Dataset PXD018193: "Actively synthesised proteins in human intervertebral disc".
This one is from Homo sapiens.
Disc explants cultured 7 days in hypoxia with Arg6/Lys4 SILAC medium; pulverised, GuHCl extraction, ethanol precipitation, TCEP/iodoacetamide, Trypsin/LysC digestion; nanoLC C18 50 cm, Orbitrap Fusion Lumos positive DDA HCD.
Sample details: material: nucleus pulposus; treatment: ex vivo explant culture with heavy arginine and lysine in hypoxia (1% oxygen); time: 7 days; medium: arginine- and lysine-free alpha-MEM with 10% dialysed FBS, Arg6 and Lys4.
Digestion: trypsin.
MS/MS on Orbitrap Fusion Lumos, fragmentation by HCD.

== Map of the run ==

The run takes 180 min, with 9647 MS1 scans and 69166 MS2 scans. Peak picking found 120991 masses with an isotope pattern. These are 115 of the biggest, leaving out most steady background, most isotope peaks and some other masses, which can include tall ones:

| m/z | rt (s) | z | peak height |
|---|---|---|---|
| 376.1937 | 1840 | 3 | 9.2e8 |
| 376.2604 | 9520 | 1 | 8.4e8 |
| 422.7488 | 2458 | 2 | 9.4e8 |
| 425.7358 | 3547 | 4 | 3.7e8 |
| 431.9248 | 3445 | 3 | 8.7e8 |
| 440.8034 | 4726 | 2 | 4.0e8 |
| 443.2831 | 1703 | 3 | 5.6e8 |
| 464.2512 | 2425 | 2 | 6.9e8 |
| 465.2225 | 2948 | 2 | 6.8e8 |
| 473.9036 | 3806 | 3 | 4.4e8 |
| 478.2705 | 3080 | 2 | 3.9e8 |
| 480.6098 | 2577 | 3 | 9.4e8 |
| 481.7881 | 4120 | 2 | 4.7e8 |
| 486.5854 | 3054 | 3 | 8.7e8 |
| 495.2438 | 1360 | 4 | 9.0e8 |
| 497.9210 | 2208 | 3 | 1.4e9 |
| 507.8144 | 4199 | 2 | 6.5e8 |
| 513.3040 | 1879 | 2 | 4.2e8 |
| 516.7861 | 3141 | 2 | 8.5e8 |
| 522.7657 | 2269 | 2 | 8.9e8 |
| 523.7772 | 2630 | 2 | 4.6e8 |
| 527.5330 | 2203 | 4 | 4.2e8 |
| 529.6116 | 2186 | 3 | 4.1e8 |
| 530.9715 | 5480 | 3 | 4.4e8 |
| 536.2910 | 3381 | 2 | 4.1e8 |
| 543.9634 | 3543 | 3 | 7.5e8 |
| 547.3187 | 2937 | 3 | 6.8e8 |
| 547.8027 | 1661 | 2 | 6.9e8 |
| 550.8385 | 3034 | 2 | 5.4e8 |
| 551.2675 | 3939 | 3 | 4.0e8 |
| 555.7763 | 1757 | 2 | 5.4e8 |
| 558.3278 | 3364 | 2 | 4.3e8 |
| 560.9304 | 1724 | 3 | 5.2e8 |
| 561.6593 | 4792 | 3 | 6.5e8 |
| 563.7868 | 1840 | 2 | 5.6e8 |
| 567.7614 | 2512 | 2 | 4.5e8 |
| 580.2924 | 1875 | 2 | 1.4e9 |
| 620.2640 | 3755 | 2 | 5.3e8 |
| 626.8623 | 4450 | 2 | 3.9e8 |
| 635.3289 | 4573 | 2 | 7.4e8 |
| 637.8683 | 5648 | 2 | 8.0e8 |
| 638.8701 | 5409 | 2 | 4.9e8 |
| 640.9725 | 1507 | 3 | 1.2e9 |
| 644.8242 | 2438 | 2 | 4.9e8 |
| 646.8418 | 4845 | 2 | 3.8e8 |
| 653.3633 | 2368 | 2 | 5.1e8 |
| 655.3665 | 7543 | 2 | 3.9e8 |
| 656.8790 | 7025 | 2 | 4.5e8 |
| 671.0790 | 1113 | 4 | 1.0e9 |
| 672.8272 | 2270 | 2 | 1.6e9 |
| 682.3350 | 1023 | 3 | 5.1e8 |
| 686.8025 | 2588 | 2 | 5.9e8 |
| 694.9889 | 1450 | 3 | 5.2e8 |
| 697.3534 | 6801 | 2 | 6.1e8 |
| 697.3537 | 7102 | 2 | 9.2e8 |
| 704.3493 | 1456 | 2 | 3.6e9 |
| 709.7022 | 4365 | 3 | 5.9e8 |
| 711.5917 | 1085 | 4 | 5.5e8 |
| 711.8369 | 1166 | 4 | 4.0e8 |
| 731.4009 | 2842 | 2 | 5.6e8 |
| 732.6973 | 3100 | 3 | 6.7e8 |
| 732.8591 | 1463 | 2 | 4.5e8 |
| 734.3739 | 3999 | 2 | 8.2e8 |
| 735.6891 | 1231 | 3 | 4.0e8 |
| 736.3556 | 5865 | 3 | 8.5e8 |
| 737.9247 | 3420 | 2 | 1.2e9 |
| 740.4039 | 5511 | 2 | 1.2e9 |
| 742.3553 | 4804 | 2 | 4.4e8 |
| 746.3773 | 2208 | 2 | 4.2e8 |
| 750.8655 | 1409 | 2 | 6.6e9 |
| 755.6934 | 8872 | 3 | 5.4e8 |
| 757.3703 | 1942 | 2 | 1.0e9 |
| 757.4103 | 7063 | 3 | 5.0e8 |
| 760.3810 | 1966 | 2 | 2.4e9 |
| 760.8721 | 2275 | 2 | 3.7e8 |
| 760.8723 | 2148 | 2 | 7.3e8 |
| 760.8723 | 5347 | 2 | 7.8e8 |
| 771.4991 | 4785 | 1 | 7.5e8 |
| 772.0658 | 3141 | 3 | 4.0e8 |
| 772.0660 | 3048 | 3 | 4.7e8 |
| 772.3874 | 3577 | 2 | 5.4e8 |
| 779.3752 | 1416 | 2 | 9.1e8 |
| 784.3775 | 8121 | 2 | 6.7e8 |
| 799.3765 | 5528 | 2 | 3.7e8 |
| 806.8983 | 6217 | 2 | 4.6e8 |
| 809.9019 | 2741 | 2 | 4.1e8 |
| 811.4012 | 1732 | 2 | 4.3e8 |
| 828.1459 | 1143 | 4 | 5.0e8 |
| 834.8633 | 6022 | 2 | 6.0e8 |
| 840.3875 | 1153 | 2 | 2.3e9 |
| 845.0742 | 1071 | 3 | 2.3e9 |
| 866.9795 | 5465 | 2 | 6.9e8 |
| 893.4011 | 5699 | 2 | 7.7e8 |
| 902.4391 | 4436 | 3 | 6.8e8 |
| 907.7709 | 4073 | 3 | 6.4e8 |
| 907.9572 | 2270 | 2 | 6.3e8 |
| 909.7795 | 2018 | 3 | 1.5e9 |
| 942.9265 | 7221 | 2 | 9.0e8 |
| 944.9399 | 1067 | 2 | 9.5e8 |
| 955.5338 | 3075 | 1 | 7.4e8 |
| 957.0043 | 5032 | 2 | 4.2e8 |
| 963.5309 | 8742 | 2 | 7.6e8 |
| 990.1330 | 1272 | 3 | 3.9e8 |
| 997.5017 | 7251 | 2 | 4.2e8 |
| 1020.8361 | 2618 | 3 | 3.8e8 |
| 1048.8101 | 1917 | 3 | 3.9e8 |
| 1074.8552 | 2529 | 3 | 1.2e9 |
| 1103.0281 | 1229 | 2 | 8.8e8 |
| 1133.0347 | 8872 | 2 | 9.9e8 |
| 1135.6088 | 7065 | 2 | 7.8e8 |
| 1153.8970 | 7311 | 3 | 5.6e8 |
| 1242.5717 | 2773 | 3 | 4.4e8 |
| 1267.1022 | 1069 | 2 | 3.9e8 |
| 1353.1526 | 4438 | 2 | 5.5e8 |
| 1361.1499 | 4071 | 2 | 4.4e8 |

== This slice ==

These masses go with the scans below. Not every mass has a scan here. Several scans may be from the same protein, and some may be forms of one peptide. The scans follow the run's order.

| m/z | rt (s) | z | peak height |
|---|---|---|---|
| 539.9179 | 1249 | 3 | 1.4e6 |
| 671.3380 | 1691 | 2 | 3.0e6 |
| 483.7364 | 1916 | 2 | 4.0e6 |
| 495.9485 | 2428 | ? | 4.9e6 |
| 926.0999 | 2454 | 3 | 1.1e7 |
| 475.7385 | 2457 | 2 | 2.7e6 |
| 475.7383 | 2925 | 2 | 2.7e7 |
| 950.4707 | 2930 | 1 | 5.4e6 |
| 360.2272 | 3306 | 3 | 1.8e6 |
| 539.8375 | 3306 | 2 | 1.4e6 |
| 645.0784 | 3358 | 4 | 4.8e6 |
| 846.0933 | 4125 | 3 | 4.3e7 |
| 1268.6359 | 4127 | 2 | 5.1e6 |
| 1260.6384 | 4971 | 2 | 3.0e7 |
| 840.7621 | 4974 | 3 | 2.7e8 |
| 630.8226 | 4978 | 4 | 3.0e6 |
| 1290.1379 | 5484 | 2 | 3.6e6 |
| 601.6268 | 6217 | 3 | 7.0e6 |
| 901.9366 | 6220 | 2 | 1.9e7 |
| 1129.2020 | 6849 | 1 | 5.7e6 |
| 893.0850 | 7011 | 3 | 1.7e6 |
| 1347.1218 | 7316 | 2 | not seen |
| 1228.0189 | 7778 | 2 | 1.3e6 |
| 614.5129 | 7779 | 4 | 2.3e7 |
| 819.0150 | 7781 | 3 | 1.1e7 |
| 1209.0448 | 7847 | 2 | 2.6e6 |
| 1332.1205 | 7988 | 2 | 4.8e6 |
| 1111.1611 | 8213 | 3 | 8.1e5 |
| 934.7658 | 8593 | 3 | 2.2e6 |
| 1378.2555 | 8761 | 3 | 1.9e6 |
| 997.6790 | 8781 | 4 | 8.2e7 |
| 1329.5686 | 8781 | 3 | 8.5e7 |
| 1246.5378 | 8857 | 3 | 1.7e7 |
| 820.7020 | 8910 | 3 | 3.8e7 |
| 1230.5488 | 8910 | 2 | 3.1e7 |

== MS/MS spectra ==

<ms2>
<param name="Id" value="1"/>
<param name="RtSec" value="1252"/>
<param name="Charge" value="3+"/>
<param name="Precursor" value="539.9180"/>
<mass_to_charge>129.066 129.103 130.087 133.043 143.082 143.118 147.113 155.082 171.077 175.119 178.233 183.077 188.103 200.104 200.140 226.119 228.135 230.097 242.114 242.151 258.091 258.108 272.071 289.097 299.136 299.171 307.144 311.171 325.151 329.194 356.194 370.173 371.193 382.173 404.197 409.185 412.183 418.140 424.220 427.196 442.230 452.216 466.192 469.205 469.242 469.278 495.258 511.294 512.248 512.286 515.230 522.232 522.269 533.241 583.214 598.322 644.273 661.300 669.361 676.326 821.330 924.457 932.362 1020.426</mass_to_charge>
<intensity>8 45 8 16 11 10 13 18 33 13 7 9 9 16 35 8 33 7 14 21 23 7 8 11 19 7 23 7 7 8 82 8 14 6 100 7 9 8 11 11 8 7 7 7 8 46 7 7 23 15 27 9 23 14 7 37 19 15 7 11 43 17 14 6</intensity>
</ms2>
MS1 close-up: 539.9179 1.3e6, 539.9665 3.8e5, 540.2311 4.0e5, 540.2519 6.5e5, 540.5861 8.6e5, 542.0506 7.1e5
Matched peaks: [(147.113, "y1 +K"), (307.144, "y2 +C(cam)"), (404.197, "y3 +P"), (533.241, "y4 +E"), (661.300, "y5 +Q"), (821.330, "y6 +C(cam)"), (1020.426, "y8 +AQ"), (228.135, "b2 +(cam)-VA"), (356.194, "b3 +Q"), (469.278, "b4 +L"), (598.322, "b5 +E"), (669.361, "b6 +A"), (130.087, "y1-NH3"), (515.230, "y4-H2O"), (644.273, "y5-NH3"), (932.362, "y7-NH3"), (466.192, "y7-H2O++"), (129.103, "a1"), (200.140, "a2"), (200.104, "int. AQ"), (230.097, "int. PC(cam)-CO"), (242.151, "int. QL"), (258.091, "int. PC(cam)"), (258.108, "int. QE"), (289.097, "int. QC(cam)"), (371.193, "int. QLE"), (418.140, "int. C(cam)QE"), (442.230, "int. AQLE"), (133.043, "C(cam) immonium")]
Best match: (cam)-VAQLEAQC(cam)QEPC(cam)K - more likely than not

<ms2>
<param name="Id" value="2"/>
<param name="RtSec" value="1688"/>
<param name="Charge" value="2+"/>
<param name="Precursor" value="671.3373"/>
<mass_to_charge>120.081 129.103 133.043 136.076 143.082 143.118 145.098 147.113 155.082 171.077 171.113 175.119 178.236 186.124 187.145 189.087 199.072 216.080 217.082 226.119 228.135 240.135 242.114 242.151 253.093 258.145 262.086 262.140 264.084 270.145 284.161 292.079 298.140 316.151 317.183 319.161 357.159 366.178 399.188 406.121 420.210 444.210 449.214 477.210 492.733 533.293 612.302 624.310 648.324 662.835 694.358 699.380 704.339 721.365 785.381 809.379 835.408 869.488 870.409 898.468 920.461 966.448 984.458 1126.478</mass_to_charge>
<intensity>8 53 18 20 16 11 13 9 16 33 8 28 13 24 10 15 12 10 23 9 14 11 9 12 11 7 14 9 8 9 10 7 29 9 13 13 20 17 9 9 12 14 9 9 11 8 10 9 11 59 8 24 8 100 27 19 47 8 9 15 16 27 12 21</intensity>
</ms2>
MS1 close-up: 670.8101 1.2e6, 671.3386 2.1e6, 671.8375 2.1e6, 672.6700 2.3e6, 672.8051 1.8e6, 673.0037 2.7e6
Matched peaks: [(262.140, "y2 +KD"), (319.161, "y3 +G"), (420.210, "y4 +T"), (533.293, "y5 +I"), (648.324, "y6 +D"), (785.381, "y7 +H"), (898.468, "y8 +I"), (217.082, "b2 +DT"), (316.151, "b3 +V"), (444.210, "b4 +Q"), (694.358, "b6 +IH"), (809.379, "b7 +D"), (199.072, "b2-H2O"), (298.140, "b3-H2O"), (189.087, "a2"), (366.178, "int. IHD")]
Best match: DTVQIHDITGKD - almost certain

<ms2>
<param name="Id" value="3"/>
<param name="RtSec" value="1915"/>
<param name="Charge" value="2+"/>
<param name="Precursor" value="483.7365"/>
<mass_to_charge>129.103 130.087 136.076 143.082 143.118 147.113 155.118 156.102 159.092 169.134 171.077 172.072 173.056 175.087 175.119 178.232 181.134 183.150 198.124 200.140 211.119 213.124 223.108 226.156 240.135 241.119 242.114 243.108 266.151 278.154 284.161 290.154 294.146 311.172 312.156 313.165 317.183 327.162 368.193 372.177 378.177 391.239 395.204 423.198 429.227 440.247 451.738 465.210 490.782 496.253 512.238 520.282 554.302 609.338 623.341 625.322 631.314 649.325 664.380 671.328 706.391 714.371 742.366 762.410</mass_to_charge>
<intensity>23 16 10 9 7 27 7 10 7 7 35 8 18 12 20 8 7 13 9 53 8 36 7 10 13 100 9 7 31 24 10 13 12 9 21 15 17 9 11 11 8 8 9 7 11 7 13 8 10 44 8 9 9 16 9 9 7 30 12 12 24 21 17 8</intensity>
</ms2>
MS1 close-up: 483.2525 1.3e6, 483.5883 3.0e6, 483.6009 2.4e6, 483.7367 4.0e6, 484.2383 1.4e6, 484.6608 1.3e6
Matched peaks: [(147.113, "y1 +K"), (278.154, "y2 +M"), (391.239, "y3 +I"), (520.282, "y4 +E"), (649.325, "y5 +E"), (762.410, "y6 +L"), (129.103, "y1-H2O"), (130.087, "y1-NH3"), (631.314, "y5-H2O"), (512.238, "b4-CH4SO"), (625.322, "b5-CH4SO"), (290.154, "a2"), (451.738, "parent-CH4SO++")]
Best match: (cam)-M(ox)LEEIMK - about even

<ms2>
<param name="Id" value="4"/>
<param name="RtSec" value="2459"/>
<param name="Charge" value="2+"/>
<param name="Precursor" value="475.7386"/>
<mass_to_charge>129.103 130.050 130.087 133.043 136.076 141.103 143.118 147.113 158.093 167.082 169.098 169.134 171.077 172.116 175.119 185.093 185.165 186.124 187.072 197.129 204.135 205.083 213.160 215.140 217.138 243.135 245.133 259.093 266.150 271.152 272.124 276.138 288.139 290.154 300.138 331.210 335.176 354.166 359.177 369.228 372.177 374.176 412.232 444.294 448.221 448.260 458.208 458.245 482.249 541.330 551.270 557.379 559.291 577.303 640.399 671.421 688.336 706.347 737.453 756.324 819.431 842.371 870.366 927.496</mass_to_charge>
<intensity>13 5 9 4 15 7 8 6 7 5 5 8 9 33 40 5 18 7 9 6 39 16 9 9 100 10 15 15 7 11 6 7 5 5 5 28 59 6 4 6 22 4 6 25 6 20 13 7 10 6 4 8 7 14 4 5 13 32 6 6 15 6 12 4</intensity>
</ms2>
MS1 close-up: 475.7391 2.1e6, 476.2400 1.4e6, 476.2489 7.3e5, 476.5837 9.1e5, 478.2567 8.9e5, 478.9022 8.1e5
Matched peaks: [(147.113, "y1 +K"), (335.176, "y2 +M(cam)"), (448.260, "y3 +I"), (577.303, "y4 +E"), (706.347, "y5 +E"), (819.431, "y6 +L"), (245.133, "b2 +ML"), (374.176, "b3 +E"), (129.103, "y1-H2O"), (130.087, "y1-NH3"), (559.291, "y4-H2O"), (688.336, "y5-H2O"), (217.138, "a2"), (354.166, "int. LEE-H2O"), (372.177, "int. LEE")]
Best match: MLEEIM(cam)K - more likely than not

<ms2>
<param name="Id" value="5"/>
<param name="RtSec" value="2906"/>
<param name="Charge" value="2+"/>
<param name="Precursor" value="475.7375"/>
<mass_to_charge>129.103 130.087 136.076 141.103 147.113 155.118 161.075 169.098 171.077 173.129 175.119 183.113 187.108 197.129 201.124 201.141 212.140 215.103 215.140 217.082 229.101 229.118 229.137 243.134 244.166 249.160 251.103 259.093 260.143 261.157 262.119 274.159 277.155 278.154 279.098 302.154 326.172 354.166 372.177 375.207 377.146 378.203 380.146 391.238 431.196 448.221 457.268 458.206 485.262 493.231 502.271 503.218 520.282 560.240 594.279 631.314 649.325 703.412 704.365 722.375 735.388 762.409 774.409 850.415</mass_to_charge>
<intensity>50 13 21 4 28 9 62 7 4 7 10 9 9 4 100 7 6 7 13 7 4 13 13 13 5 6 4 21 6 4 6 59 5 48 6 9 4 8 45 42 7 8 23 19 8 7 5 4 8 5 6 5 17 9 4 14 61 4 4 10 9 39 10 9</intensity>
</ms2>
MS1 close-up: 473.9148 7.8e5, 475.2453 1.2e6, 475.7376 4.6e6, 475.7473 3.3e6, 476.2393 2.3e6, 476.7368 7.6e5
Matched peaks: [(147.113, "y1 +K"), (278.154, "y2 +M"), (391.238, "y3 +I"), (520.282, "y4 +E"), (649.325, "y5 +E"), (762.409, "y6 +L"), (302.154, "b2 +(cam)-ML"), (431.196, "b3 +E"), (560.240, "b4 +E"), (129.103, "y1-H2O"), (130.087, "y1-NH3"), (260.143, "y2-H2O"), (502.271, "y4-H2O"), (631.314, "y5-H2O"), (161.075, "a1"), (274.159, "a2"), (354.166, "int. LEE-H2O"), (372.177, "int. LEE"), (485.262, "int. LEEI"), (503.218, "int. EEIM")]
Best match: (cam)-MLEEIMK - highly likely

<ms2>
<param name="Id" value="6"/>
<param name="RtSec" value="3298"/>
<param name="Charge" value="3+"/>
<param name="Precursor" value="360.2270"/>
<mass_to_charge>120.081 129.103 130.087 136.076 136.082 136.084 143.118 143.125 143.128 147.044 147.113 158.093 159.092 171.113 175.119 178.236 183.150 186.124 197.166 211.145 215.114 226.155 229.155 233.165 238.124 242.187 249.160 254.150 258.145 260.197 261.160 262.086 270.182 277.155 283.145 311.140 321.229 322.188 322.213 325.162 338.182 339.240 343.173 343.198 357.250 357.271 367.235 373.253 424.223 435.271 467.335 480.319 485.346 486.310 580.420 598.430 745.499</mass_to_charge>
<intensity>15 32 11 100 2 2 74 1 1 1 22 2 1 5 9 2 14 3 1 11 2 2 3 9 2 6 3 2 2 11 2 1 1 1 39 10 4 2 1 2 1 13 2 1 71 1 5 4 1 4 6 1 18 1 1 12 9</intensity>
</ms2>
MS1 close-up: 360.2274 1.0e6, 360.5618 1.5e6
Matched peaks: [(147.113, "y1 +K"), (260.197, "y2 +L"), (357.250, "y3 +P"), (485.346, "y4 +K"), (598.430, "y5 +I"), (745.499, "y6 +F"), (373.253, "y6++"), (171.113, "b2 +GL"), (129.103, "y1-H2O"), (130.087, "y1-NH3"), (242.187, "y2-H2O"), (339.240, "y3-H2O"), (467.335, "y4-H2O"), (143.118, "a2"), (183.150, "int. PL-CO"), (211.145, "int. PL"), (226.155, "int. KP"), (233.165, "int. FI-CO"), (249.160, "int. LY-CO"), (261.160, "int. FI"), (277.155, "int. LY"), (283.145, "int. YF-CO"), (311.140, "int. YF"), (424.223, "int. LYF"), (486.310, "int. FIKP"), (120.081, "F immonium"), (136.076, "Y immonium")]
Best match: GLYFIKPLK - almost certain

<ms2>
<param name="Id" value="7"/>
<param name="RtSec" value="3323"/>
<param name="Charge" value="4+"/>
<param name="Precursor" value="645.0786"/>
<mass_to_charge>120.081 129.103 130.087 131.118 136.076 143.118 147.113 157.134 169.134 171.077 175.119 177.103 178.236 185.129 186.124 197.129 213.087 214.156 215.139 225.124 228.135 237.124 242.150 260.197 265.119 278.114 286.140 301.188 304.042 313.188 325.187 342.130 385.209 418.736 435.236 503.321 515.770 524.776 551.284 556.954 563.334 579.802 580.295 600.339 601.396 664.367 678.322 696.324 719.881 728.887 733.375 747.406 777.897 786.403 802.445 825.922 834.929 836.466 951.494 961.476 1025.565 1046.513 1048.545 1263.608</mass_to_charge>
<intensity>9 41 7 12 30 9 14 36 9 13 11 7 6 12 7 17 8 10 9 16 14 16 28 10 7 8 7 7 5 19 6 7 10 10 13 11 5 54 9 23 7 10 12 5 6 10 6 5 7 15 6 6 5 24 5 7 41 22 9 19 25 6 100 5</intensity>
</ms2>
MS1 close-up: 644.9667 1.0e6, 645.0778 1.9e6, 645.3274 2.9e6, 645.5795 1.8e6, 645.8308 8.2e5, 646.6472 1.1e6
Matched peaks: nothing assigned
Best match: not identified

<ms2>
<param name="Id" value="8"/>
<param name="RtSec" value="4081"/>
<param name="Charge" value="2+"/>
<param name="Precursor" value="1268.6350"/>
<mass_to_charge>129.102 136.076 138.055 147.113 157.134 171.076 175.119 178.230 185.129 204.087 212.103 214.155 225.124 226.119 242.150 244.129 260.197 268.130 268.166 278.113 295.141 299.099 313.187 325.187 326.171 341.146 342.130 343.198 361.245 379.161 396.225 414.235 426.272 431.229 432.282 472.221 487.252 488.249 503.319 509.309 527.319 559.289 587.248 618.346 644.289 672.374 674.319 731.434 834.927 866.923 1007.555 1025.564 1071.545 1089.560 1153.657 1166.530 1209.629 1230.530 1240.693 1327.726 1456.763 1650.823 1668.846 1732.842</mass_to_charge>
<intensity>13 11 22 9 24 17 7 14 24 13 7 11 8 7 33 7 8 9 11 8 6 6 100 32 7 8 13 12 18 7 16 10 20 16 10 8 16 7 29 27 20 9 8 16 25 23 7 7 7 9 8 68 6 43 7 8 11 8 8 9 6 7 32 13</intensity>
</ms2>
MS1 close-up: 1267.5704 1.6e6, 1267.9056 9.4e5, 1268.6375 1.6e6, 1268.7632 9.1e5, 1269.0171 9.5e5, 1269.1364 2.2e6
Matched peaks: [(147.113, "y1 +K"), (260.197, "y2 +L"), (361.245, "y3 +T"), (432.282, "y4 +A"), (503.319, "y5 +A"), (618.346, "y6 +D"), (731.434, "y7 +I"), (1089.560, "y10 +PNM(ox)"), (1732.842, "y16"), (866.923, "y16++"), (185.129, "b2 +AI"), (313.187, "b3 +Q"), (426.272, "b4 +L"), (527.319, "b5 +T"), (129.102, "y1-H2O"), (1025.564, "y10-CH4SO"), (1071.545, "y10-H2O"), (1153.657, "y11-CH4SO"), (1240.693, "y12-CH4SO"), (1327.726, "y13-CH4SO"), (1456.763, "y14-CH4SO"), (1668.846, "y16-CH4SO"), (834.927, "y16-CH4SO++"), (509.309, "b5-H2O"), (672.374, "b6-H2O"), (157.134, "a2"), (212.103, "int. NP"), (214.155, "int. IQ-CO"), (226.119, "int. AAT-H2O"), (242.150, "int. IQ"), (244.129, "int. AAT"), (278.113, "int. YN"), (325.187, "int. QLT-H2O"), (342.130, "int. PDE"), (343.198, "int. QLT"), (379.161, "int. TYN"), (472.221, "int. PNM(ox)I"), (587.248, "int. PNM(ox)ID"), (644.289, "int. PDESSK"), (136.076, "Y immonium")]
Best match: AIQLTYNPDESSKPNM(ox)IDAATLK - almost certain

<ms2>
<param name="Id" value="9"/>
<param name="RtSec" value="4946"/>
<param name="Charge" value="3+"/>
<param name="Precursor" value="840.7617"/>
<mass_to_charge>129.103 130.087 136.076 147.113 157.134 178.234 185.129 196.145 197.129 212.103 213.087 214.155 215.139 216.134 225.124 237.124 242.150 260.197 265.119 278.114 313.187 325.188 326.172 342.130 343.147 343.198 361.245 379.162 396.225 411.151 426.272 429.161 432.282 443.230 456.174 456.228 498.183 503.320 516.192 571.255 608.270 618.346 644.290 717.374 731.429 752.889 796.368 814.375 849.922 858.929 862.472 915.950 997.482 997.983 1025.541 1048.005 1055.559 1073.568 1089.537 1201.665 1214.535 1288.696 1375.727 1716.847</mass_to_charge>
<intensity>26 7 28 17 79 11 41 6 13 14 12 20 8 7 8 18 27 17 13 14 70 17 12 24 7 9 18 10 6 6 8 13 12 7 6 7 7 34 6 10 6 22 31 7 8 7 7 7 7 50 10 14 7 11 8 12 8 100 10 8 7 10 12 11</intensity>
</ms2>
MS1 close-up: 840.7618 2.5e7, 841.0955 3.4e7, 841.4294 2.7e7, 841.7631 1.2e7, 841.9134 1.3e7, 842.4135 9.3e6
Compared with scan 8, the neutral mass is about 15.99 Da lighter. The peaks in common include scan 8's b4, y1, y2, y3, y4, y5, y6 and y7. Shifted by that mass, divided by the ion's charge: scan 8's y10 to 1073.568, y16 to 1716.847, y16++ to 858.929.
Matched peaks: [(147.113, "y1 +K"), (260.197, "y2 +L"), (361.245, "y3 +T"), (432.282, "y4 +A"), (503.320, "y5 +A"), (618.346, "y6 +D"), (731.429, "y7 +I"), (862.472, "y8 +M"), (1073.568, "y10 +PN"), (1201.665, "y11 +K"), (1288.696, "y12 +S"), (1375.727, "y13 +S"), (752.889, "y14++ +E"), (1716.847, "y16 +PD"), (858.929, "y16++"), (915.950, "y17++ +N"), (997.482, "y18++ +Y"), (1048.005, "y19++ +T"), (185.129, "b2 +AI"), (313.187, "b3 +Q"), (426.272, "b4 +L"), (129.103, "y1-H2O"), (130.087, "y1-NH3"), (1055.559, "y10-H2O"), (849.922, "y16-H2O++"), (157.134, "a2"), (197.129, "int. LT-H2O"), (212.103, "int. NP"), (213.087, "int. PD"), (214.155, "int. IQ-CO"), (215.139, "int. LT"), (216.134, "int. SK"), (237.124, "int. TY-CO"), (242.150, "int. IQ"), (265.119, "int. TY"), (278.114, "int. YN"), (325.188, "int. QLT-H2O"), (342.130, "int. PDE"), (343.147, "int. PNM"), (343.198, "int. QLT"), (379.162, "int. TYN"), (429.161, "int. PDES"), (456.174, "int. NPDE"), (456.228, "int. PNMI"), (516.192, "int. PDESS"), (571.255, "int. PNMID"), (644.290, "int. PDESSK"), (136.076, "Y immonium"), (997.983, "y18++ isotope")]
Best match: AIQLTYNPDESSKPNMIDAATLK - almost certain

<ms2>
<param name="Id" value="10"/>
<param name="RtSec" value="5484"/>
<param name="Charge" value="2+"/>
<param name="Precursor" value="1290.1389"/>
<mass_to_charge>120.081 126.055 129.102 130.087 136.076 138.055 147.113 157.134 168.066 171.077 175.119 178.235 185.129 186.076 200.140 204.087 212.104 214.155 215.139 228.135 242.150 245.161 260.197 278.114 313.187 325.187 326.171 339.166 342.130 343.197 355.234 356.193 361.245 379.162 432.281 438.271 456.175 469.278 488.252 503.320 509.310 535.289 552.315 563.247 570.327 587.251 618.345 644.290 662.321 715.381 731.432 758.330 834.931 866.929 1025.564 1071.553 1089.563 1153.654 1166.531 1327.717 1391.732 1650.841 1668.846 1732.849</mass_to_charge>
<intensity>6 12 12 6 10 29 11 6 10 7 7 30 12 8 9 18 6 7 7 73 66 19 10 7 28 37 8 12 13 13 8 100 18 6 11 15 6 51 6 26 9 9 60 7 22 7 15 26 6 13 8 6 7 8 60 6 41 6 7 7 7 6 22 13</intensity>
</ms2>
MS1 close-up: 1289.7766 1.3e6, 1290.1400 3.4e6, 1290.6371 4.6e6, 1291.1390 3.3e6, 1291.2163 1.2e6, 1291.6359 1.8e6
Relative to scan 8, this peptide measures about 43.01 Da heavier. The peaks in common include that scan's y3, y4, y5, y6, y7, y10, y16 and y16++. Moved by the same mass: scan 8's b2 to 228.135, b3 to 356.193, b4 to 469.278, b5 to 570.327.
Matched peaks: [(147.113, "y1 +K"), (260.197, "y2 +L"), (361.245, "y3 +T"), (432.281, "y4 +A"), (503.320, "y5 +A"), (618.345, "y6 +D"), (731.432, "y7 +I"), (1089.563, "y10 +PNM(ox)"), (1391.732, "y13 +SSK"), (1732.849, "y16 +PDE"), (866.929, "y16++"), (228.135, "b2 +(carb)-AI"), (356.193, "b3 +Q"), (469.278, "b4 +L"), (570.327, "b5 +T"), (129.102, "y1-H2O"), (130.087, "y1-NH3"), (1025.564, "y10-CH4SO"), (1071.553, "y10-H2O"), (1153.654, "y11-CH4SO"), (1327.717, "y13-CH4SO"), (1668.846, "y16-CH4SO"), (834.931, "y16-CH4SO++"), (339.166, "b3-NH3"), (552.315, "b5-H2O"), (715.381, "b6-H2O"), (200.140, "a2"), (212.104, "int. NP"), (214.155, "int. IQ-CO"), (215.139, "int. LT"), (242.150, "int. IQ"), (278.114, "int. YN"), (313.187, "int. SKP"), (325.187, "int. QLT-H2O"), (342.130, "int. PDE"), (343.197, "int. QLT"), (355.234, "int. IQL"), (379.162, "int. TYN"), (456.175, "int. NPDE"), (587.251, "int. PNM(ox)ID"), (644.290, "int. PDESSK"), (136.076, "Y immonium")]
Best match: (carb)-AIQLTYNPDESSKPNM(ox)IDAATLK - more likely than not; alternatively (carb)-AIQLTYNPDESSKP(ox)NMIDAATLK - less likely
Localization is not certain.

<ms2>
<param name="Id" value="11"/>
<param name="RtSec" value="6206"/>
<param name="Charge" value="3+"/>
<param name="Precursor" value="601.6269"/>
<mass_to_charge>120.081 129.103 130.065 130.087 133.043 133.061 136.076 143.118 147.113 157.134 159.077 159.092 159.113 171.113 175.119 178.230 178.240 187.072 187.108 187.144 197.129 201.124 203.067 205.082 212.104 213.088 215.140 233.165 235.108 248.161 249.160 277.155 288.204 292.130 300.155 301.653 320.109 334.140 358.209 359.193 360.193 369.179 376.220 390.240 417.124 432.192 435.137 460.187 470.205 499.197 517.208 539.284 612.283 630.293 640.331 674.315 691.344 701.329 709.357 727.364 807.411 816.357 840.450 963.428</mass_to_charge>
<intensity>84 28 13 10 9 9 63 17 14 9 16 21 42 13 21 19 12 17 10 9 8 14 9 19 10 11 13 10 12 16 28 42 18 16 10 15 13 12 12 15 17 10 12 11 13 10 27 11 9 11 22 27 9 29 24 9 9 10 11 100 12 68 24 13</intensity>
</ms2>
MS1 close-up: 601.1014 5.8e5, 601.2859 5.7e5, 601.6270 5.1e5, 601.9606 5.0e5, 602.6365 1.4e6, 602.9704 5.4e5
Matched peaks: [(147.113, "y1 +K"), (248.161, "y2 +T"), (376.220, "y3 +Q"), (539.284, "y4 +Y"), (640.331, "y5 +T"), (727.364, "y6 +S"), (840.450, "y7 +L"), (300.155, "b3 +PTT"), (460.187, "b4 +C(cam)"), (517.208, "b5 +G"), (630.293, "b6 +I"), (701.329, "b7 +A"), (816.357, "b8 +D"), (963.428, "b9 +F"), (129.103, "y1-H2O"), (130.087, "y1-NH3"), (358.209, "y3-H2O"), (359.193, "y3-NH3"), (709.357, "y6-H2O"), (499.197, "b5-H2O"), (612.283, "b6-H2O"), (171.113, "a2"), (432.192, "a4"), (159.077, "int. AD-CO"), (187.072, "int. AD"), (201.124, "int. LS"), (292.130, "int. YQ"), (334.140, "int. ADF"), (120.081, "F immonium"), (133.043, "C(cam) immonium"), (136.076, "Y immonium")]
Best match: PTTC(cam)GIADFLSTYQTK - almost certain

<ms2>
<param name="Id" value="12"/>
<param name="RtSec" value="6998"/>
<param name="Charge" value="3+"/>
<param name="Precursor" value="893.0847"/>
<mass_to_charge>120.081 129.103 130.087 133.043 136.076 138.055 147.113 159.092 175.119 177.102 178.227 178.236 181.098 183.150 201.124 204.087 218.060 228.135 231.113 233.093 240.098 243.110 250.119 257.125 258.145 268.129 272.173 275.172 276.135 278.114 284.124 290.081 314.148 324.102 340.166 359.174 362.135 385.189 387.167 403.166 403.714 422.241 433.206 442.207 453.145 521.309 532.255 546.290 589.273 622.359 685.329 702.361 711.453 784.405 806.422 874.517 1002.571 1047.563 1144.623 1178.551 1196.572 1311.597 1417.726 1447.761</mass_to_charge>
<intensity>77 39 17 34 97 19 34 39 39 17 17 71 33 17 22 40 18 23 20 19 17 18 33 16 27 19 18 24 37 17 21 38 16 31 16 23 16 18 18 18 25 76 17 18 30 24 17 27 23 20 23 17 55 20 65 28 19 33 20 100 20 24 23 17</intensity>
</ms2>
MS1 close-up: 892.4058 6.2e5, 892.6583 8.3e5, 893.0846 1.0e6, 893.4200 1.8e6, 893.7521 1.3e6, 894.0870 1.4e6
Matched peaks: [(147.113, "y1 +K"), (275.172, "y2 +Q"), (422.241, "y3 +F"), (521.309, "y4 +V"), (622.359, "y5 +T"), (1196.572, "y11"), (1311.597, "y12 +D"), (314.148, "b3 +ANQ"), (442.207, "b4 +Q"), (589.273, "b5 +F"), (702.361, "b6 +L"), (129.103, "y1-H2O"), (130.087, "y1-NH3"), (258.145, "y2-NH3"), (806.422, "y6-H2O"), (403.714, "y6-H2O++"), (1178.551, "y11-H2O"), (685.329, "b6-NH3"), (784.405, "b7-NH3"), (201.124, "int. TV"), (243.110, "int. NQ"), (257.125, "int. QQ"), (276.135, "int. QF"), (290.081, "int. C(cam)E"), (324.102, "int. YC(cam)"), (403.166, "int. C(cam)EI"), (453.145, "int. YC(cam)E"), (120.081, "F immonium"), (133.043, "C(cam) immonium"), (136.076, "Y immonium"), (159.092, "W immonium")]
Best match: ANQQFLVYC(cam)EIDGSGNGW(ox)TVFQK - more likely than not

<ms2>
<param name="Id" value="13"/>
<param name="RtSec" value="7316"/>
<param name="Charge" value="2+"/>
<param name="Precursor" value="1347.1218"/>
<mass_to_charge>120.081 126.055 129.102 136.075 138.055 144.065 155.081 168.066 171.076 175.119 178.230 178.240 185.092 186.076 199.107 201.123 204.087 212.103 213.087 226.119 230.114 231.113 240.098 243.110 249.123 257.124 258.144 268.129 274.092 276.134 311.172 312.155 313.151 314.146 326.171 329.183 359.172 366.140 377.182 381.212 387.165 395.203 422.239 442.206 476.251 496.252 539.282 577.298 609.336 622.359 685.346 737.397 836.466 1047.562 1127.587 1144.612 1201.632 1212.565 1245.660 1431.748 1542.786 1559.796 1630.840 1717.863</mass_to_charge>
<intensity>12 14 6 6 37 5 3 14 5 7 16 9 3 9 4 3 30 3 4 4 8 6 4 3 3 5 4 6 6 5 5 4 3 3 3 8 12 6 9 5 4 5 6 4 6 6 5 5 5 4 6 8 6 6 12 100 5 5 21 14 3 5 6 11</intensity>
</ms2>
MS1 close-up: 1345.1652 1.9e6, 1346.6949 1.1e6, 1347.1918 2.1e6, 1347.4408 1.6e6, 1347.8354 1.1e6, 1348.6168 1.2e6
Matched peaks: [(422.239, "y3 +FQK"), (622.359, "y5 +TV"), (1212.565, "y11"), (314.146, "b3 +ANQ"), (442.206, "b4 +Q"), (129.102, "y1-H2O"), (258.144, "y2-NH3"), (120.081, "F immonium"), (136.075, "Y immonium")]
Best match: ANQQFLVYC(cam)EIDGSGNGW(diox)TVFQK - less likely

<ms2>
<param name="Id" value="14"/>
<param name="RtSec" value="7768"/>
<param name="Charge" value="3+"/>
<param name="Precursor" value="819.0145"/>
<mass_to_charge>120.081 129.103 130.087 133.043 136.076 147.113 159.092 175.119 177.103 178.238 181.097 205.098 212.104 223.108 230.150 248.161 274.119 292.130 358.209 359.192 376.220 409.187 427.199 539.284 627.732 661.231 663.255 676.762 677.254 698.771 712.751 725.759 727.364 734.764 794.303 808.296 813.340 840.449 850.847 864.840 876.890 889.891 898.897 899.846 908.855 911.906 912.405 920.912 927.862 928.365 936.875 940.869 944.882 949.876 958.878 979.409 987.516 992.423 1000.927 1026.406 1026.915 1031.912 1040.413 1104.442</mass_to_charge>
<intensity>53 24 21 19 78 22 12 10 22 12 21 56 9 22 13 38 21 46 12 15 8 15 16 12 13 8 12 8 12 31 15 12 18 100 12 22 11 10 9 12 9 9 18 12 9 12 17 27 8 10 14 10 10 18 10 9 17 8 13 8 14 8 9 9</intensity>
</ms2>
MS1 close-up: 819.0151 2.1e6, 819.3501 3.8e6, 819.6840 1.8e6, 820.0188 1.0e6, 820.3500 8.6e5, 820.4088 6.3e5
Against scan 11, this peptide measures about 652.16 Da heavier. Shared peaks include scan 11's y1, y2, y3, y4, y6 and y7.
Matched peaks: [(147.113, "y1 +K"), (248.161, "y2 +T"), (376.220, "y3 +Q"), (539.284, "y4 +Y"), (727.364, "y6 +ST"), (840.449, "y7 +L"), (987.516, "y8 +F"), (920.912, "y16++"), (1000.927, "y17++ +C(cam)"), (205.098, "b2 +FG"), (292.130, "b3 +S"), (129.103, "y1-H2O"), (130.087, "y1-NH3"), (230.150, "y2-H2O"), (358.209, "y3-H2O"), (359.192, "y3-NH3"), (911.906, "y16-H2O++"), (912.405, "y16-NH3++"), (274.119, "b3-H2O"), (177.103, "a2"), (120.081, "F immonium"), (133.043, "C(cam) immonium"), (136.076, "Y immonium")]
Best match: FGSYC(cam)PTTC(cam)GIADFLSTYQTK with a calcium ion in place of two protons (+37.947 Da); the site is not settled - highly likely

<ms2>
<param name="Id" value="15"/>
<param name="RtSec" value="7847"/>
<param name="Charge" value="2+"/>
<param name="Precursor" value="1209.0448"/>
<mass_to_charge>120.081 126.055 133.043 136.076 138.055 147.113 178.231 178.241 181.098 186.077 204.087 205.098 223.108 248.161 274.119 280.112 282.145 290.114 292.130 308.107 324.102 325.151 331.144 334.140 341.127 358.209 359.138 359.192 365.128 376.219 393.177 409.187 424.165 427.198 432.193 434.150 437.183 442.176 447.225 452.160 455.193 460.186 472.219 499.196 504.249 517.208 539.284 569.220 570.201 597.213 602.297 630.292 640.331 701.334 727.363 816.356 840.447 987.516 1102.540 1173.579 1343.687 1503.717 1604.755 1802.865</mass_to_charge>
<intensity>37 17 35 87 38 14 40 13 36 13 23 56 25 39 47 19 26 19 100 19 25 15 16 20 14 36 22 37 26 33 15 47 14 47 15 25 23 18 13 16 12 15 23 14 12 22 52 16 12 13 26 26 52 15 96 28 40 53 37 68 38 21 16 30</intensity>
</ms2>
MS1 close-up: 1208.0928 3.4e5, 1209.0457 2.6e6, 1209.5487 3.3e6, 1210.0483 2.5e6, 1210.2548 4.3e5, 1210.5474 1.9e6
Against scan 14, this peptide measures about 37.95 Da lighter. Recurring here: scan 14's b3, y1, y2, y3, y4, y6, y7 and y8.
Matched peaks: [(147.113, "y1 +K"), (248.161, "y2 +T"), (376.219, "y3 +Q"), (539.284, "y4 +Y"), (640.331, "y5 +T"), (727.363, "y6 +S"), (840.447, "y7 +L"), (987.516, "y8 +F"), (1102.540, "y9 +D"), (1173.579, "y10 +A"), (1343.687, "y12 +GI"), (1503.717, "y13 +C(cam)"), (1604.755, "y14 +T"), (1802.865, "y16 +PT"), (205.098, "b2 +FG"), (292.130, "b3 +S"), (455.193, "b4 +Y"), (358.209, "y3-H2O"), (359.192, "y3-NH3"), (274.119, "b3-H2O"), (437.183, "b4-H2O"), (597.213, "b5-H2O"), (427.198, "a4"), (324.102, "int. YC(cam)"), (331.144, "int. C(cam)GI"), (334.140, "int. ADF"), (341.127, "int. C(cam)PT-H2O"), (359.138, "int. C(cam)PT"), (393.177, "int. TYQ"), (432.193, "int. TC(cam)GI"), (447.225, "int. IADF"), (460.186, "int. C(cam)PTT"), (517.208, "int. PTTC(cam)G"), (630.292, "int. PTTC(cam)GI"), (120.081, "F immonium"), (133.043, "C(cam) immonium"), (136.076, "Y immonium")]
Best match: FGSYC(cam)PTTC(cam)GIADFLSTYQTK - almost certain

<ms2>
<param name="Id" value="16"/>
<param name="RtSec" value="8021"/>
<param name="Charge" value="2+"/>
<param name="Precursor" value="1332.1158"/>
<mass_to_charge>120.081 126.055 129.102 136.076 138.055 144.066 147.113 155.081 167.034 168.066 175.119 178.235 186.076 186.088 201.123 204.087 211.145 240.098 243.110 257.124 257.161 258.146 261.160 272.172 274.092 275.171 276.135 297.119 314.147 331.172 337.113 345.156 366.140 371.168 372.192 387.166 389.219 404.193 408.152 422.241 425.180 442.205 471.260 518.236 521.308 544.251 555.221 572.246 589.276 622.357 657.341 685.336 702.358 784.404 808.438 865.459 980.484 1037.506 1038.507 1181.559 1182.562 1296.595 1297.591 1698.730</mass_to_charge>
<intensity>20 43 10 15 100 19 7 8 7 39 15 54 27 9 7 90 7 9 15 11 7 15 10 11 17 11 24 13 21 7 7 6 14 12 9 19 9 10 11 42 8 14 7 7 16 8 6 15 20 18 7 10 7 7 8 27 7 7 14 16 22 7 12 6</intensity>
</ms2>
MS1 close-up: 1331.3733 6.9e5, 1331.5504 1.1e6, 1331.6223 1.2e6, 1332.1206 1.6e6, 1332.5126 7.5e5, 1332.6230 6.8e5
Matched peaks: [(147.113, "y1 +K"), (275.171, "y2 +Q"), (422.241, "y3 +F"), (521.308, "y4 +V"), (622.357, "y5 +T"), (808.438, "y6 +W"), (865.459, "y7 +G"), (980.484, "y8 +N(deam)"), (1037.506, "y9 +G"), (1181.559, "y11 +GS"), (1296.595, "y12 +D"), (1698.730, "y15 +C(cam)EI"), (186.088, "b2 +AN"), (314.147, "b3 +Q"), (442.205, "b4 +Q"), (589.276, "b5 +F"), (702.358, "b6 +L"), (129.102, "y1-H2O"), (257.161, "y2-H2O"), (258.146, "y2-NH3"), (297.119, "b3-NH3"), (425.180, "b4-NH3"), (572.246, "b5-NH3"), (685.336, "b6-NH3"), (784.404, "b7-NH3"), (345.156, "int. GWT"), (371.168, "int. NQQ"), (389.219, "int. QFL"), (404.193, "int. QQF"), (518.236, "int. NQQF"), (120.081, "F immonium"), (136.076, "Y immonium"), (1038.507, "y9 isotope"), (1182.562, "y11 isotope"), (1297.591, "y12 isotope")]
Best match: ANQQFLVYC(cam)EIDGSGN(deam)GWTVFQK picked at isotope +1 - highly likely

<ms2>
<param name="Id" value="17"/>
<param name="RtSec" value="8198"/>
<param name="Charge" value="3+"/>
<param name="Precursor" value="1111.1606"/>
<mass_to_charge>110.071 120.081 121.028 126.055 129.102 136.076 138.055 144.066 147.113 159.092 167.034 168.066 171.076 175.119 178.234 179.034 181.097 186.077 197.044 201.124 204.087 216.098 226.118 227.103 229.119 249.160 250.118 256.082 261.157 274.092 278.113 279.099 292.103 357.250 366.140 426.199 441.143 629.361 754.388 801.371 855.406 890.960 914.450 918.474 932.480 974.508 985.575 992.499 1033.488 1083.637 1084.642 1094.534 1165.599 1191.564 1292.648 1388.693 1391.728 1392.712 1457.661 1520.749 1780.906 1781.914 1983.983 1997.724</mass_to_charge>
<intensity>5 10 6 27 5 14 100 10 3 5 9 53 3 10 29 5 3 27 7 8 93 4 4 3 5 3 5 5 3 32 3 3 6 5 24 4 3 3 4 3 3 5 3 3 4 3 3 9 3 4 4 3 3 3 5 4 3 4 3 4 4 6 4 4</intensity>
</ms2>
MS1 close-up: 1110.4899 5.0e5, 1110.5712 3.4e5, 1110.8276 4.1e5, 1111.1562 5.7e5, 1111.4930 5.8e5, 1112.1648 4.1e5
Matched peaks: [(147.113, "y1 +K"), (261.157, "y2 +N"), (754.388, "y6"), (229.119, "b2 +DL"), (801.371, "b7"), (914.450, "b8 +I"), (1292.648, "b11 +LHQ"), (1391.728, "b12 +V"), (1520.749, "b13 +E"), (129.102, "y1-H2O"), (426.199, "b4-H2O"), (201.124, "a2"), (138.055, "ox HexNAc fragment"), (144.066, "ox HexNAc fragment"), (168.066, "ox HexNAc-2H2O"), (186.077, "ox HexNAc-H2O"), (204.087, "ox HexNAc"), (274.092, "ox NeuAc-H2O"), (292.103, "ox NeuAc"), (366.140, "ox HexHexNAc"), (890.960, "Y0++"), (992.499, "Y1++"), (1780.906, "Y0"), (1983.983, "Y1"), (216.098, "int. QS"), (110.071, "H immonium"), (1781.914, "Y0 isotope")]
Best match: DLQSLEDILHQVEN(HexNAc3Hex4NeuAc1)K picked at isotope +2 - highly likely

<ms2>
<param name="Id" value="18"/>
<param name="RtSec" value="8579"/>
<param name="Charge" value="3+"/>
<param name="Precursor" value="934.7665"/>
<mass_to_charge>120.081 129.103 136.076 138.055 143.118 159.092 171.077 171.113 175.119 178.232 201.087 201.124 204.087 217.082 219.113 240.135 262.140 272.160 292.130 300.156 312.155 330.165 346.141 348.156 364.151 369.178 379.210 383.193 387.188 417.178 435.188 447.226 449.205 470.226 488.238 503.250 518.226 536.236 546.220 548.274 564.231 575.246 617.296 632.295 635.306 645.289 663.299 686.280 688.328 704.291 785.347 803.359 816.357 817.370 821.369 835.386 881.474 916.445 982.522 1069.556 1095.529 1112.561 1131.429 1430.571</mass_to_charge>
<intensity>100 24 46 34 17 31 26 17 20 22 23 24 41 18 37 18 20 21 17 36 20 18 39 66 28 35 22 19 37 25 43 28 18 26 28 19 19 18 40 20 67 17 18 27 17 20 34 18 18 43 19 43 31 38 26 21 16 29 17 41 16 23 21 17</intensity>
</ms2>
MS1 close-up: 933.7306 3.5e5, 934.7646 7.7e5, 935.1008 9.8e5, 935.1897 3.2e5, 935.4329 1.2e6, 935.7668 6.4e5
Matched peaks: nothing assigned
Best match: unknown

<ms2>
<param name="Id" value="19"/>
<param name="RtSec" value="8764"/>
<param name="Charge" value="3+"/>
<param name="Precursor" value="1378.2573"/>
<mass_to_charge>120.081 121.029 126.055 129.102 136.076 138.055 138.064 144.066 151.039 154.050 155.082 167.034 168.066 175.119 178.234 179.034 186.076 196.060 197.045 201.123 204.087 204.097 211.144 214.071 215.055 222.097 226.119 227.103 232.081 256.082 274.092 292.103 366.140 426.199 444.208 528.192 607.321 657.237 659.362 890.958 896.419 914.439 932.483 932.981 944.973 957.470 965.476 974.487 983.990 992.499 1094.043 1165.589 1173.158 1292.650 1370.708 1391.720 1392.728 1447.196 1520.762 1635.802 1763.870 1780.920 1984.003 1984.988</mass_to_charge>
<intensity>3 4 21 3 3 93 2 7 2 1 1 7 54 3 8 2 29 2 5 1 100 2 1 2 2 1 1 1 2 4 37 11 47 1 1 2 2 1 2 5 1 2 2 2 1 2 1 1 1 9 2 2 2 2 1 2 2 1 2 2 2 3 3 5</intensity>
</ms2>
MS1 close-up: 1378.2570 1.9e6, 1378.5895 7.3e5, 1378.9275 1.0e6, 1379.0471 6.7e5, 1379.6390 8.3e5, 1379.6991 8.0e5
Matched peaks: [(444.208, "b4"), (1292.650, "b11"), (1391.720, "b12 +V"), (1520.762, "b13 +E"), (129.102, "y1-H2O"), (426.199, "b4-H2O"), (201.123, "a2"), (138.055, "ox HexNAc fragment"), (144.066, "ox HexNAc fragment"), (168.066, "ox HexNAc-2H2O"), (186.076, "ox HexNAc-H2O"), (204.087, "ox HexNAc"), (274.092, "ox NeuAc-H2O"), (292.103, "ox NeuAc"), (366.140, "ox HexHexNAc"), (528.192, "ox Hex2HexNAc"), (657.237, "ox HexHexNAcNeuAc"), (890.958, "Y0++"), (992.499, "Y1++"), (1094.043, "Y2++"), (1780.920, "Y0"), (1984.003, "Y1"), (1392.728, "b12 isotope")]
Best match: DLQSLEDILHQVENK plus an N-glycan near 2352 Da; its composition is open - highly likely

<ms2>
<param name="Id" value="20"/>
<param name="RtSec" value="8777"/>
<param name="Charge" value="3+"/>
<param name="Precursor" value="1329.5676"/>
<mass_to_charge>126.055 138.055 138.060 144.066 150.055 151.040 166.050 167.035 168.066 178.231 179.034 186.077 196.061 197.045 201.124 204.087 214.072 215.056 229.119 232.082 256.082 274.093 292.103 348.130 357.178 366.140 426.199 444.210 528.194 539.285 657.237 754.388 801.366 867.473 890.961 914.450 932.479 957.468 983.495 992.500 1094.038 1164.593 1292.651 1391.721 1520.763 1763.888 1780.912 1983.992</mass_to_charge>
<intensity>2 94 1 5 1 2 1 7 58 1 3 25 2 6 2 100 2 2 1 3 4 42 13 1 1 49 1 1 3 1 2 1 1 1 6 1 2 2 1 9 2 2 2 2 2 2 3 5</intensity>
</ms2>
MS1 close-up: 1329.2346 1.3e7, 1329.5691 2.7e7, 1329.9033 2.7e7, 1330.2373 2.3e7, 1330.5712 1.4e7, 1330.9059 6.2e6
Matched peaks: [(754.388, "y6"), (867.473, "y7 +L"), (229.119, "b2 +DL"), (357.178, "b3 +Q"), (444.210, "b4 +S"), (801.366, "b7 +LED"), (914.450, "b8 +I"), (1164.593, "b10 +LH"), (1292.651, "b11 +Q"), (1391.721, "b12 +V"), (1520.763, "b13 +E"), (426.199, "b4-H2O"), (539.285, "b5-H2O"), (201.124, "a2"), (138.055, "ox HexNAc fragment"), (144.066, "ox HexNAc fragment"), (168.066, "ox HexNAc-2H2O"), (186.077, "ox HexNAc-H2O"), (204.087, "ox HexNAc"), (274.093, "ox NeuAc-H2O"), (292.103, "ox NeuAc"), (366.140, "ox HexHexNAc"), (528.194, "ox Hex2HexNAc"), (657.237, "ox HexHexNAcNeuAc"), (890.961, "Y0++"), (992.500, "Y1++"), (1094.038, "Y2++"), (1780.912, "Y0"), (1983.992, "Y1")]
Best match: DLQSLEDILHQVEN(HexNAc4Hex5NeuAc2)K picked at isotope +1 - highly likely

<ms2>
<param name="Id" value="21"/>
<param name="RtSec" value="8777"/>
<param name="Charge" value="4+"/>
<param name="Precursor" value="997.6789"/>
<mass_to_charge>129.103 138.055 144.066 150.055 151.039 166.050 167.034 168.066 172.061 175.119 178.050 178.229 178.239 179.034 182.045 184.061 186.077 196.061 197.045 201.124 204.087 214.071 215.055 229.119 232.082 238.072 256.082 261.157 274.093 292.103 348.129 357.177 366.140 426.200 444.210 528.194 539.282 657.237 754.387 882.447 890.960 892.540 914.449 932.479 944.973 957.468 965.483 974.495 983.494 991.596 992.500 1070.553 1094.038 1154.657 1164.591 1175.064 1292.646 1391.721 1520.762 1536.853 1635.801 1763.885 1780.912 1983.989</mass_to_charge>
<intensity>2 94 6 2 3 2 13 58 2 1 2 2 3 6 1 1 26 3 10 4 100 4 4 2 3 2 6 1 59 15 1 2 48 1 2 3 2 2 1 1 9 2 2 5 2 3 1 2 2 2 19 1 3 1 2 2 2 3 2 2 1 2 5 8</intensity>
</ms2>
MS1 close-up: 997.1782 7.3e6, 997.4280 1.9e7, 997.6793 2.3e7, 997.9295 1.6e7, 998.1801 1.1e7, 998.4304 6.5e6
Matched peaks: [(261.157, "y2 +NK"), (754.387, "y6"), (229.119, "b2 +DL"), (357.177, "b3 +Q"), (444.210, "b4 +S"), (914.449, "b8"), (1164.591, "b10 +LH"), (1292.646, "b11 +Q"), (1391.721, "b12 +V"), (1520.762, "b13 +E"), (129.103, "y1-H2O"), (426.200, "b4-H2O"), (539.282, "b5-H2O"), (201.124, "a2"), (138.055, "ox HexNAc fragment"), (144.066, "ox HexNAc fragment"), (168.066, "ox HexNAc-2H2O"), (186.077, "ox HexNAc-H2O"), (204.087, "ox HexNAc"), (274.093, "ox NeuAc-H2O"), (292.103, "ox NeuAc"), (366.140, "ox HexHexNAc"), (528.194, "ox Hex2HexNAc"), (657.237, "ox HexHexNAcNeuAc"), (890.960, "Y0++"), (992.500, "Y1++"), (1094.038, "Y2++"), (1175.064, "Y3++"), (1780.912, "Y0"), (1983.989, "Y1")]
Best match: DLQSLEDILHQVEN(HexNAc4Hex5NeuAc2)K picked at isotope +2 - highly likely

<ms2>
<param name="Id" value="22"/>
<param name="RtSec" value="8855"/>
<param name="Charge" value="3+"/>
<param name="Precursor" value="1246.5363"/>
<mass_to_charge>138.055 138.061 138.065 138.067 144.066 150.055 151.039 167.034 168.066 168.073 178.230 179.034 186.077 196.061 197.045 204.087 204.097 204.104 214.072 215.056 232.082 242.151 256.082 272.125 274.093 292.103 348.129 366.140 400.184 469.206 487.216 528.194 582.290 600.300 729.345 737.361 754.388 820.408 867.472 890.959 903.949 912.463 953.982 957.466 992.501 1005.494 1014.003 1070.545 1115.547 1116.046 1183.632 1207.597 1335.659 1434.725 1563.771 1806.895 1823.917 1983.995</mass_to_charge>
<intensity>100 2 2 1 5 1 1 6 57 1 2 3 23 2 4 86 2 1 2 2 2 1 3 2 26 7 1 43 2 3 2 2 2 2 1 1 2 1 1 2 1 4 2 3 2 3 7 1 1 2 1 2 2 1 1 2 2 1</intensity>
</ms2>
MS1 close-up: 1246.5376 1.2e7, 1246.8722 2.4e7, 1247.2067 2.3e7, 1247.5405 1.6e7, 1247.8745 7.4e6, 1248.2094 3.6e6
Matched peaks: nothing assigned
Best match: no reliable match

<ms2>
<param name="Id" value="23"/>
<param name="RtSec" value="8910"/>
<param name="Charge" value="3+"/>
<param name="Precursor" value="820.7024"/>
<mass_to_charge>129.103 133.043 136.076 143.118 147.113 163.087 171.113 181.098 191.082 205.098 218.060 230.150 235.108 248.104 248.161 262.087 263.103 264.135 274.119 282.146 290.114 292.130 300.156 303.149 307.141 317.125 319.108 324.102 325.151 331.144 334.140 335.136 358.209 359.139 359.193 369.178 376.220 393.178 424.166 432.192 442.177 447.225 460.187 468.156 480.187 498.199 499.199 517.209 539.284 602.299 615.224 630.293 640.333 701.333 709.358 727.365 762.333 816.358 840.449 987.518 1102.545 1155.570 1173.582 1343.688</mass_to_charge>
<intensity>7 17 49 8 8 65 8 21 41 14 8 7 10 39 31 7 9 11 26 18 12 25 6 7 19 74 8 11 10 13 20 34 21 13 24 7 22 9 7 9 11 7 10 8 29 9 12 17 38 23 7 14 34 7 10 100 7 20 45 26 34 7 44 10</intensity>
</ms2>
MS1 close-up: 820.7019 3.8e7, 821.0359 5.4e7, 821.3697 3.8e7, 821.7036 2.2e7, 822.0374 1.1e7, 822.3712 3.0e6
Compared with scan 15, this peptide measures about 43.01 Da heavier. The peaks in common include that scan's y4, y5, y6, y7, y8, y9, y10 and y12. Moved by the same mass: that scan's b2 to 248.104, b3 to 335.136, b4 to 498.199.
Matched peaks: [(147.113, "y1 +K"), (248.161, "y2 +T"), (376.220, "y3 +Q"), (539.284, "y4 +Y"), (640.333, "y5 +T"), (727.365, "y6 +S"), (840.449, "y7 +L"), (987.518, "y8 +F"), (1102.545, "y9 +D"), (1173.582, "y10 +A"), (1343.688, "y12 +GI"), (191.082, "b1 +(carb)-F"), (248.104, "b2 +G"), (335.136, "b3 +S"), (498.199, "b4 +Y"), (129.103, "y1-H2O"), (230.150, "y2-H2O"), (358.209, "y3-H2O"), (359.193, "y3-NH3"), (709.358, "y6-H2O"), (1155.570, "y10-H2O"), (317.125, "b3-H2O"), (480.187, "b4-H2O"), (163.087, "a1"), (307.141, "a3"), (143.118, "int. GI-CO"), (171.113, "int. GI"), (218.060, "int. C(cam)G"), (235.108, "int. DF-CO"), (262.087, "int. TC(cam)"), (263.103, "int. DF"), (264.135, "int. YQ-CO"), (282.146, "int. PTT-H2O"), (292.130, "int. YQ"), (300.156, "int. PTT"), (319.108, "int. TC(cam)G"), (324.102, "int. YC(cam)"), (331.144, "int. C(cam)GI"), (334.140, "int. ADF"), (359.139, "int. C(cam)PT"), (393.178, "int. TYQ"), (432.192, "int. TC(cam)GI"), (447.225, "int. IADF"), (460.187, "int. C(cam)PTT"), (468.156, "int. GSYC(cam)"), (517.209, "int. PTTC(cam)G"), (630.293, "int. PTTC(cam)GI"), (133.043, "C(cam) immonium"), (136.076, "Y immonium")]
Best match: (carb)-FGSYC(cam)PTTC(cam)GIADFLSTYQTK - highly likely

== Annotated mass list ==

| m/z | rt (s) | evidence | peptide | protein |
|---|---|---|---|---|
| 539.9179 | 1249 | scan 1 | (cam)-VAQLEAQC(cam)QEPC(cam)K (uncertain) | FGG, if the peptide is right |
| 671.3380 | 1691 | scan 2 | DTVQIHDITGKD | FGG |
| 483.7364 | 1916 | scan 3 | (cam)-M(ox)LEEIMK (only a guess) | FGG, if the peptide is right |
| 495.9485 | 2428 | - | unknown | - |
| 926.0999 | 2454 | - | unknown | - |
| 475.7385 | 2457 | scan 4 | MLEEIM(cam)K (uncertain) | FGG, if the peptide is right |
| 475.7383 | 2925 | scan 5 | (cam)-MLEEIMK | FGG |
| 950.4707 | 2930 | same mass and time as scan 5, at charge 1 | (cam)-MLEEIMK | FGG |
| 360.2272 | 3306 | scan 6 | GLYFIKPLK | FGG |
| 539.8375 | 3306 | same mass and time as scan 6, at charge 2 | GLYFIKPLK | FGG |
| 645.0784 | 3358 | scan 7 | unknown | - |
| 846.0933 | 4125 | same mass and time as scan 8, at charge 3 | AIQLTYNPDESSKPNM(ox)IDAATLK | FGG |
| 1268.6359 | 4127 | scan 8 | AIQLTYNPDESSKPNM(ox)IDAATLK | FGG |
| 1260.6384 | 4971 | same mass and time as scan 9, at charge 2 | AIQLTYNPDESSKPNMIDAATLK | FGG |
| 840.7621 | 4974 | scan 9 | AIQLTYNPDESSKPNMIDAATLK | FGG |
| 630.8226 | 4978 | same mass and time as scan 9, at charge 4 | AIQLTYNPDESSKPNMIDAATLK | FGG |
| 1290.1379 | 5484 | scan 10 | (carb)-AIQLTYNPDESSKPNM(ox)IDAATLK (site uncertain) | FGG |
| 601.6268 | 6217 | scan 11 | PTTC(cam)GIADFLSTYQTK | FGG |
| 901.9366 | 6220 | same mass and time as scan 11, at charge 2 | PTTC(cam)GIADFLSTYQTK | FGG |
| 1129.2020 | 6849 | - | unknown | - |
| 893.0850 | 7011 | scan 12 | ANQQFLVYC(cam)EIDGSGNGW(ox)TVFQK (uncertain) | FGG, if the peptide is right |
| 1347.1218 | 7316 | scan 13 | ANQQFLVYC(cam)EIDGSGNGW(diox)TVFQK (only a guess) | FGG, if the peptide is right |
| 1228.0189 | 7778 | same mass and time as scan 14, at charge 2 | FGSYC(cam)PTTC(cam)GIADFLSTYQTK + a calcium ion in place of two protons (+37.947 Da) (site open) | FGG |
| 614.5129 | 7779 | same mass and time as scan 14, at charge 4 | FGSYC(cam)PTTC(cam)GIADFLSTYQTK with a calcium ion in place of two protons (+37.947 Da) (unlocalised) | FGG |
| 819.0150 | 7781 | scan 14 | FGSYC(cam)PTTC(cam)GIADFLSTYQTK with a calcium ion in place of two protons (+37.947 Da); the site is not settled | FGG |
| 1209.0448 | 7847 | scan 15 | FGSYC(cam)PTTC(cam)GIADFLSTYQTK | FGG |
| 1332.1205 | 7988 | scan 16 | ANQQFLVYC(cam)EIDGSGN(deam)GWTVFQK picked at isotope +1 | FGG |
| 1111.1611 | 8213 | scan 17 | DLQSLEDILHQVEN(HexNAc3Hex4NeuAc1)K picked at isotope +2 | FGG |
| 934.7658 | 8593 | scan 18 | unknown | - |
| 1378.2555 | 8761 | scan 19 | DLQSLEDILHQVENK plus an N-glycan near 2352 Da; its composition is open | FGG |
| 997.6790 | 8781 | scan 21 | DLQSLEDILHQVEN(HexNAc4Hex5NeuAc2)K picked at isotope +2 | FGG |
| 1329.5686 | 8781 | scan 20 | DLQSLEDILHQVEN(HexNAc4Hex5NeuAc2)K picked at isotope +1 | FGG |
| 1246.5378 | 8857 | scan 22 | unknown | - |
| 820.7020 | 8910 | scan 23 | (carb)-FGSYC(cam)PTTC(cam)GIADFLSTYQTK | FGG |
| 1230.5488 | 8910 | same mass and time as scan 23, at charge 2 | (carb)-FGSYC(cam)PTTC(cam)GIADFLSTYQTK | FGG |

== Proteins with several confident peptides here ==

- Scans 2, 5, 6, 8, 9, 10, 11, 14, 15, 16, 17, 19, 20, 21 and 23: 8 peptides of Fibrinogen gamma chain (FGG, P02679). These scans cover residues 41-61, 65-79, 89-111, 115-121, 167-178 and 191-222 of its 453 residues. Scans 1, 3, 4, 12 and 13 may belong here too.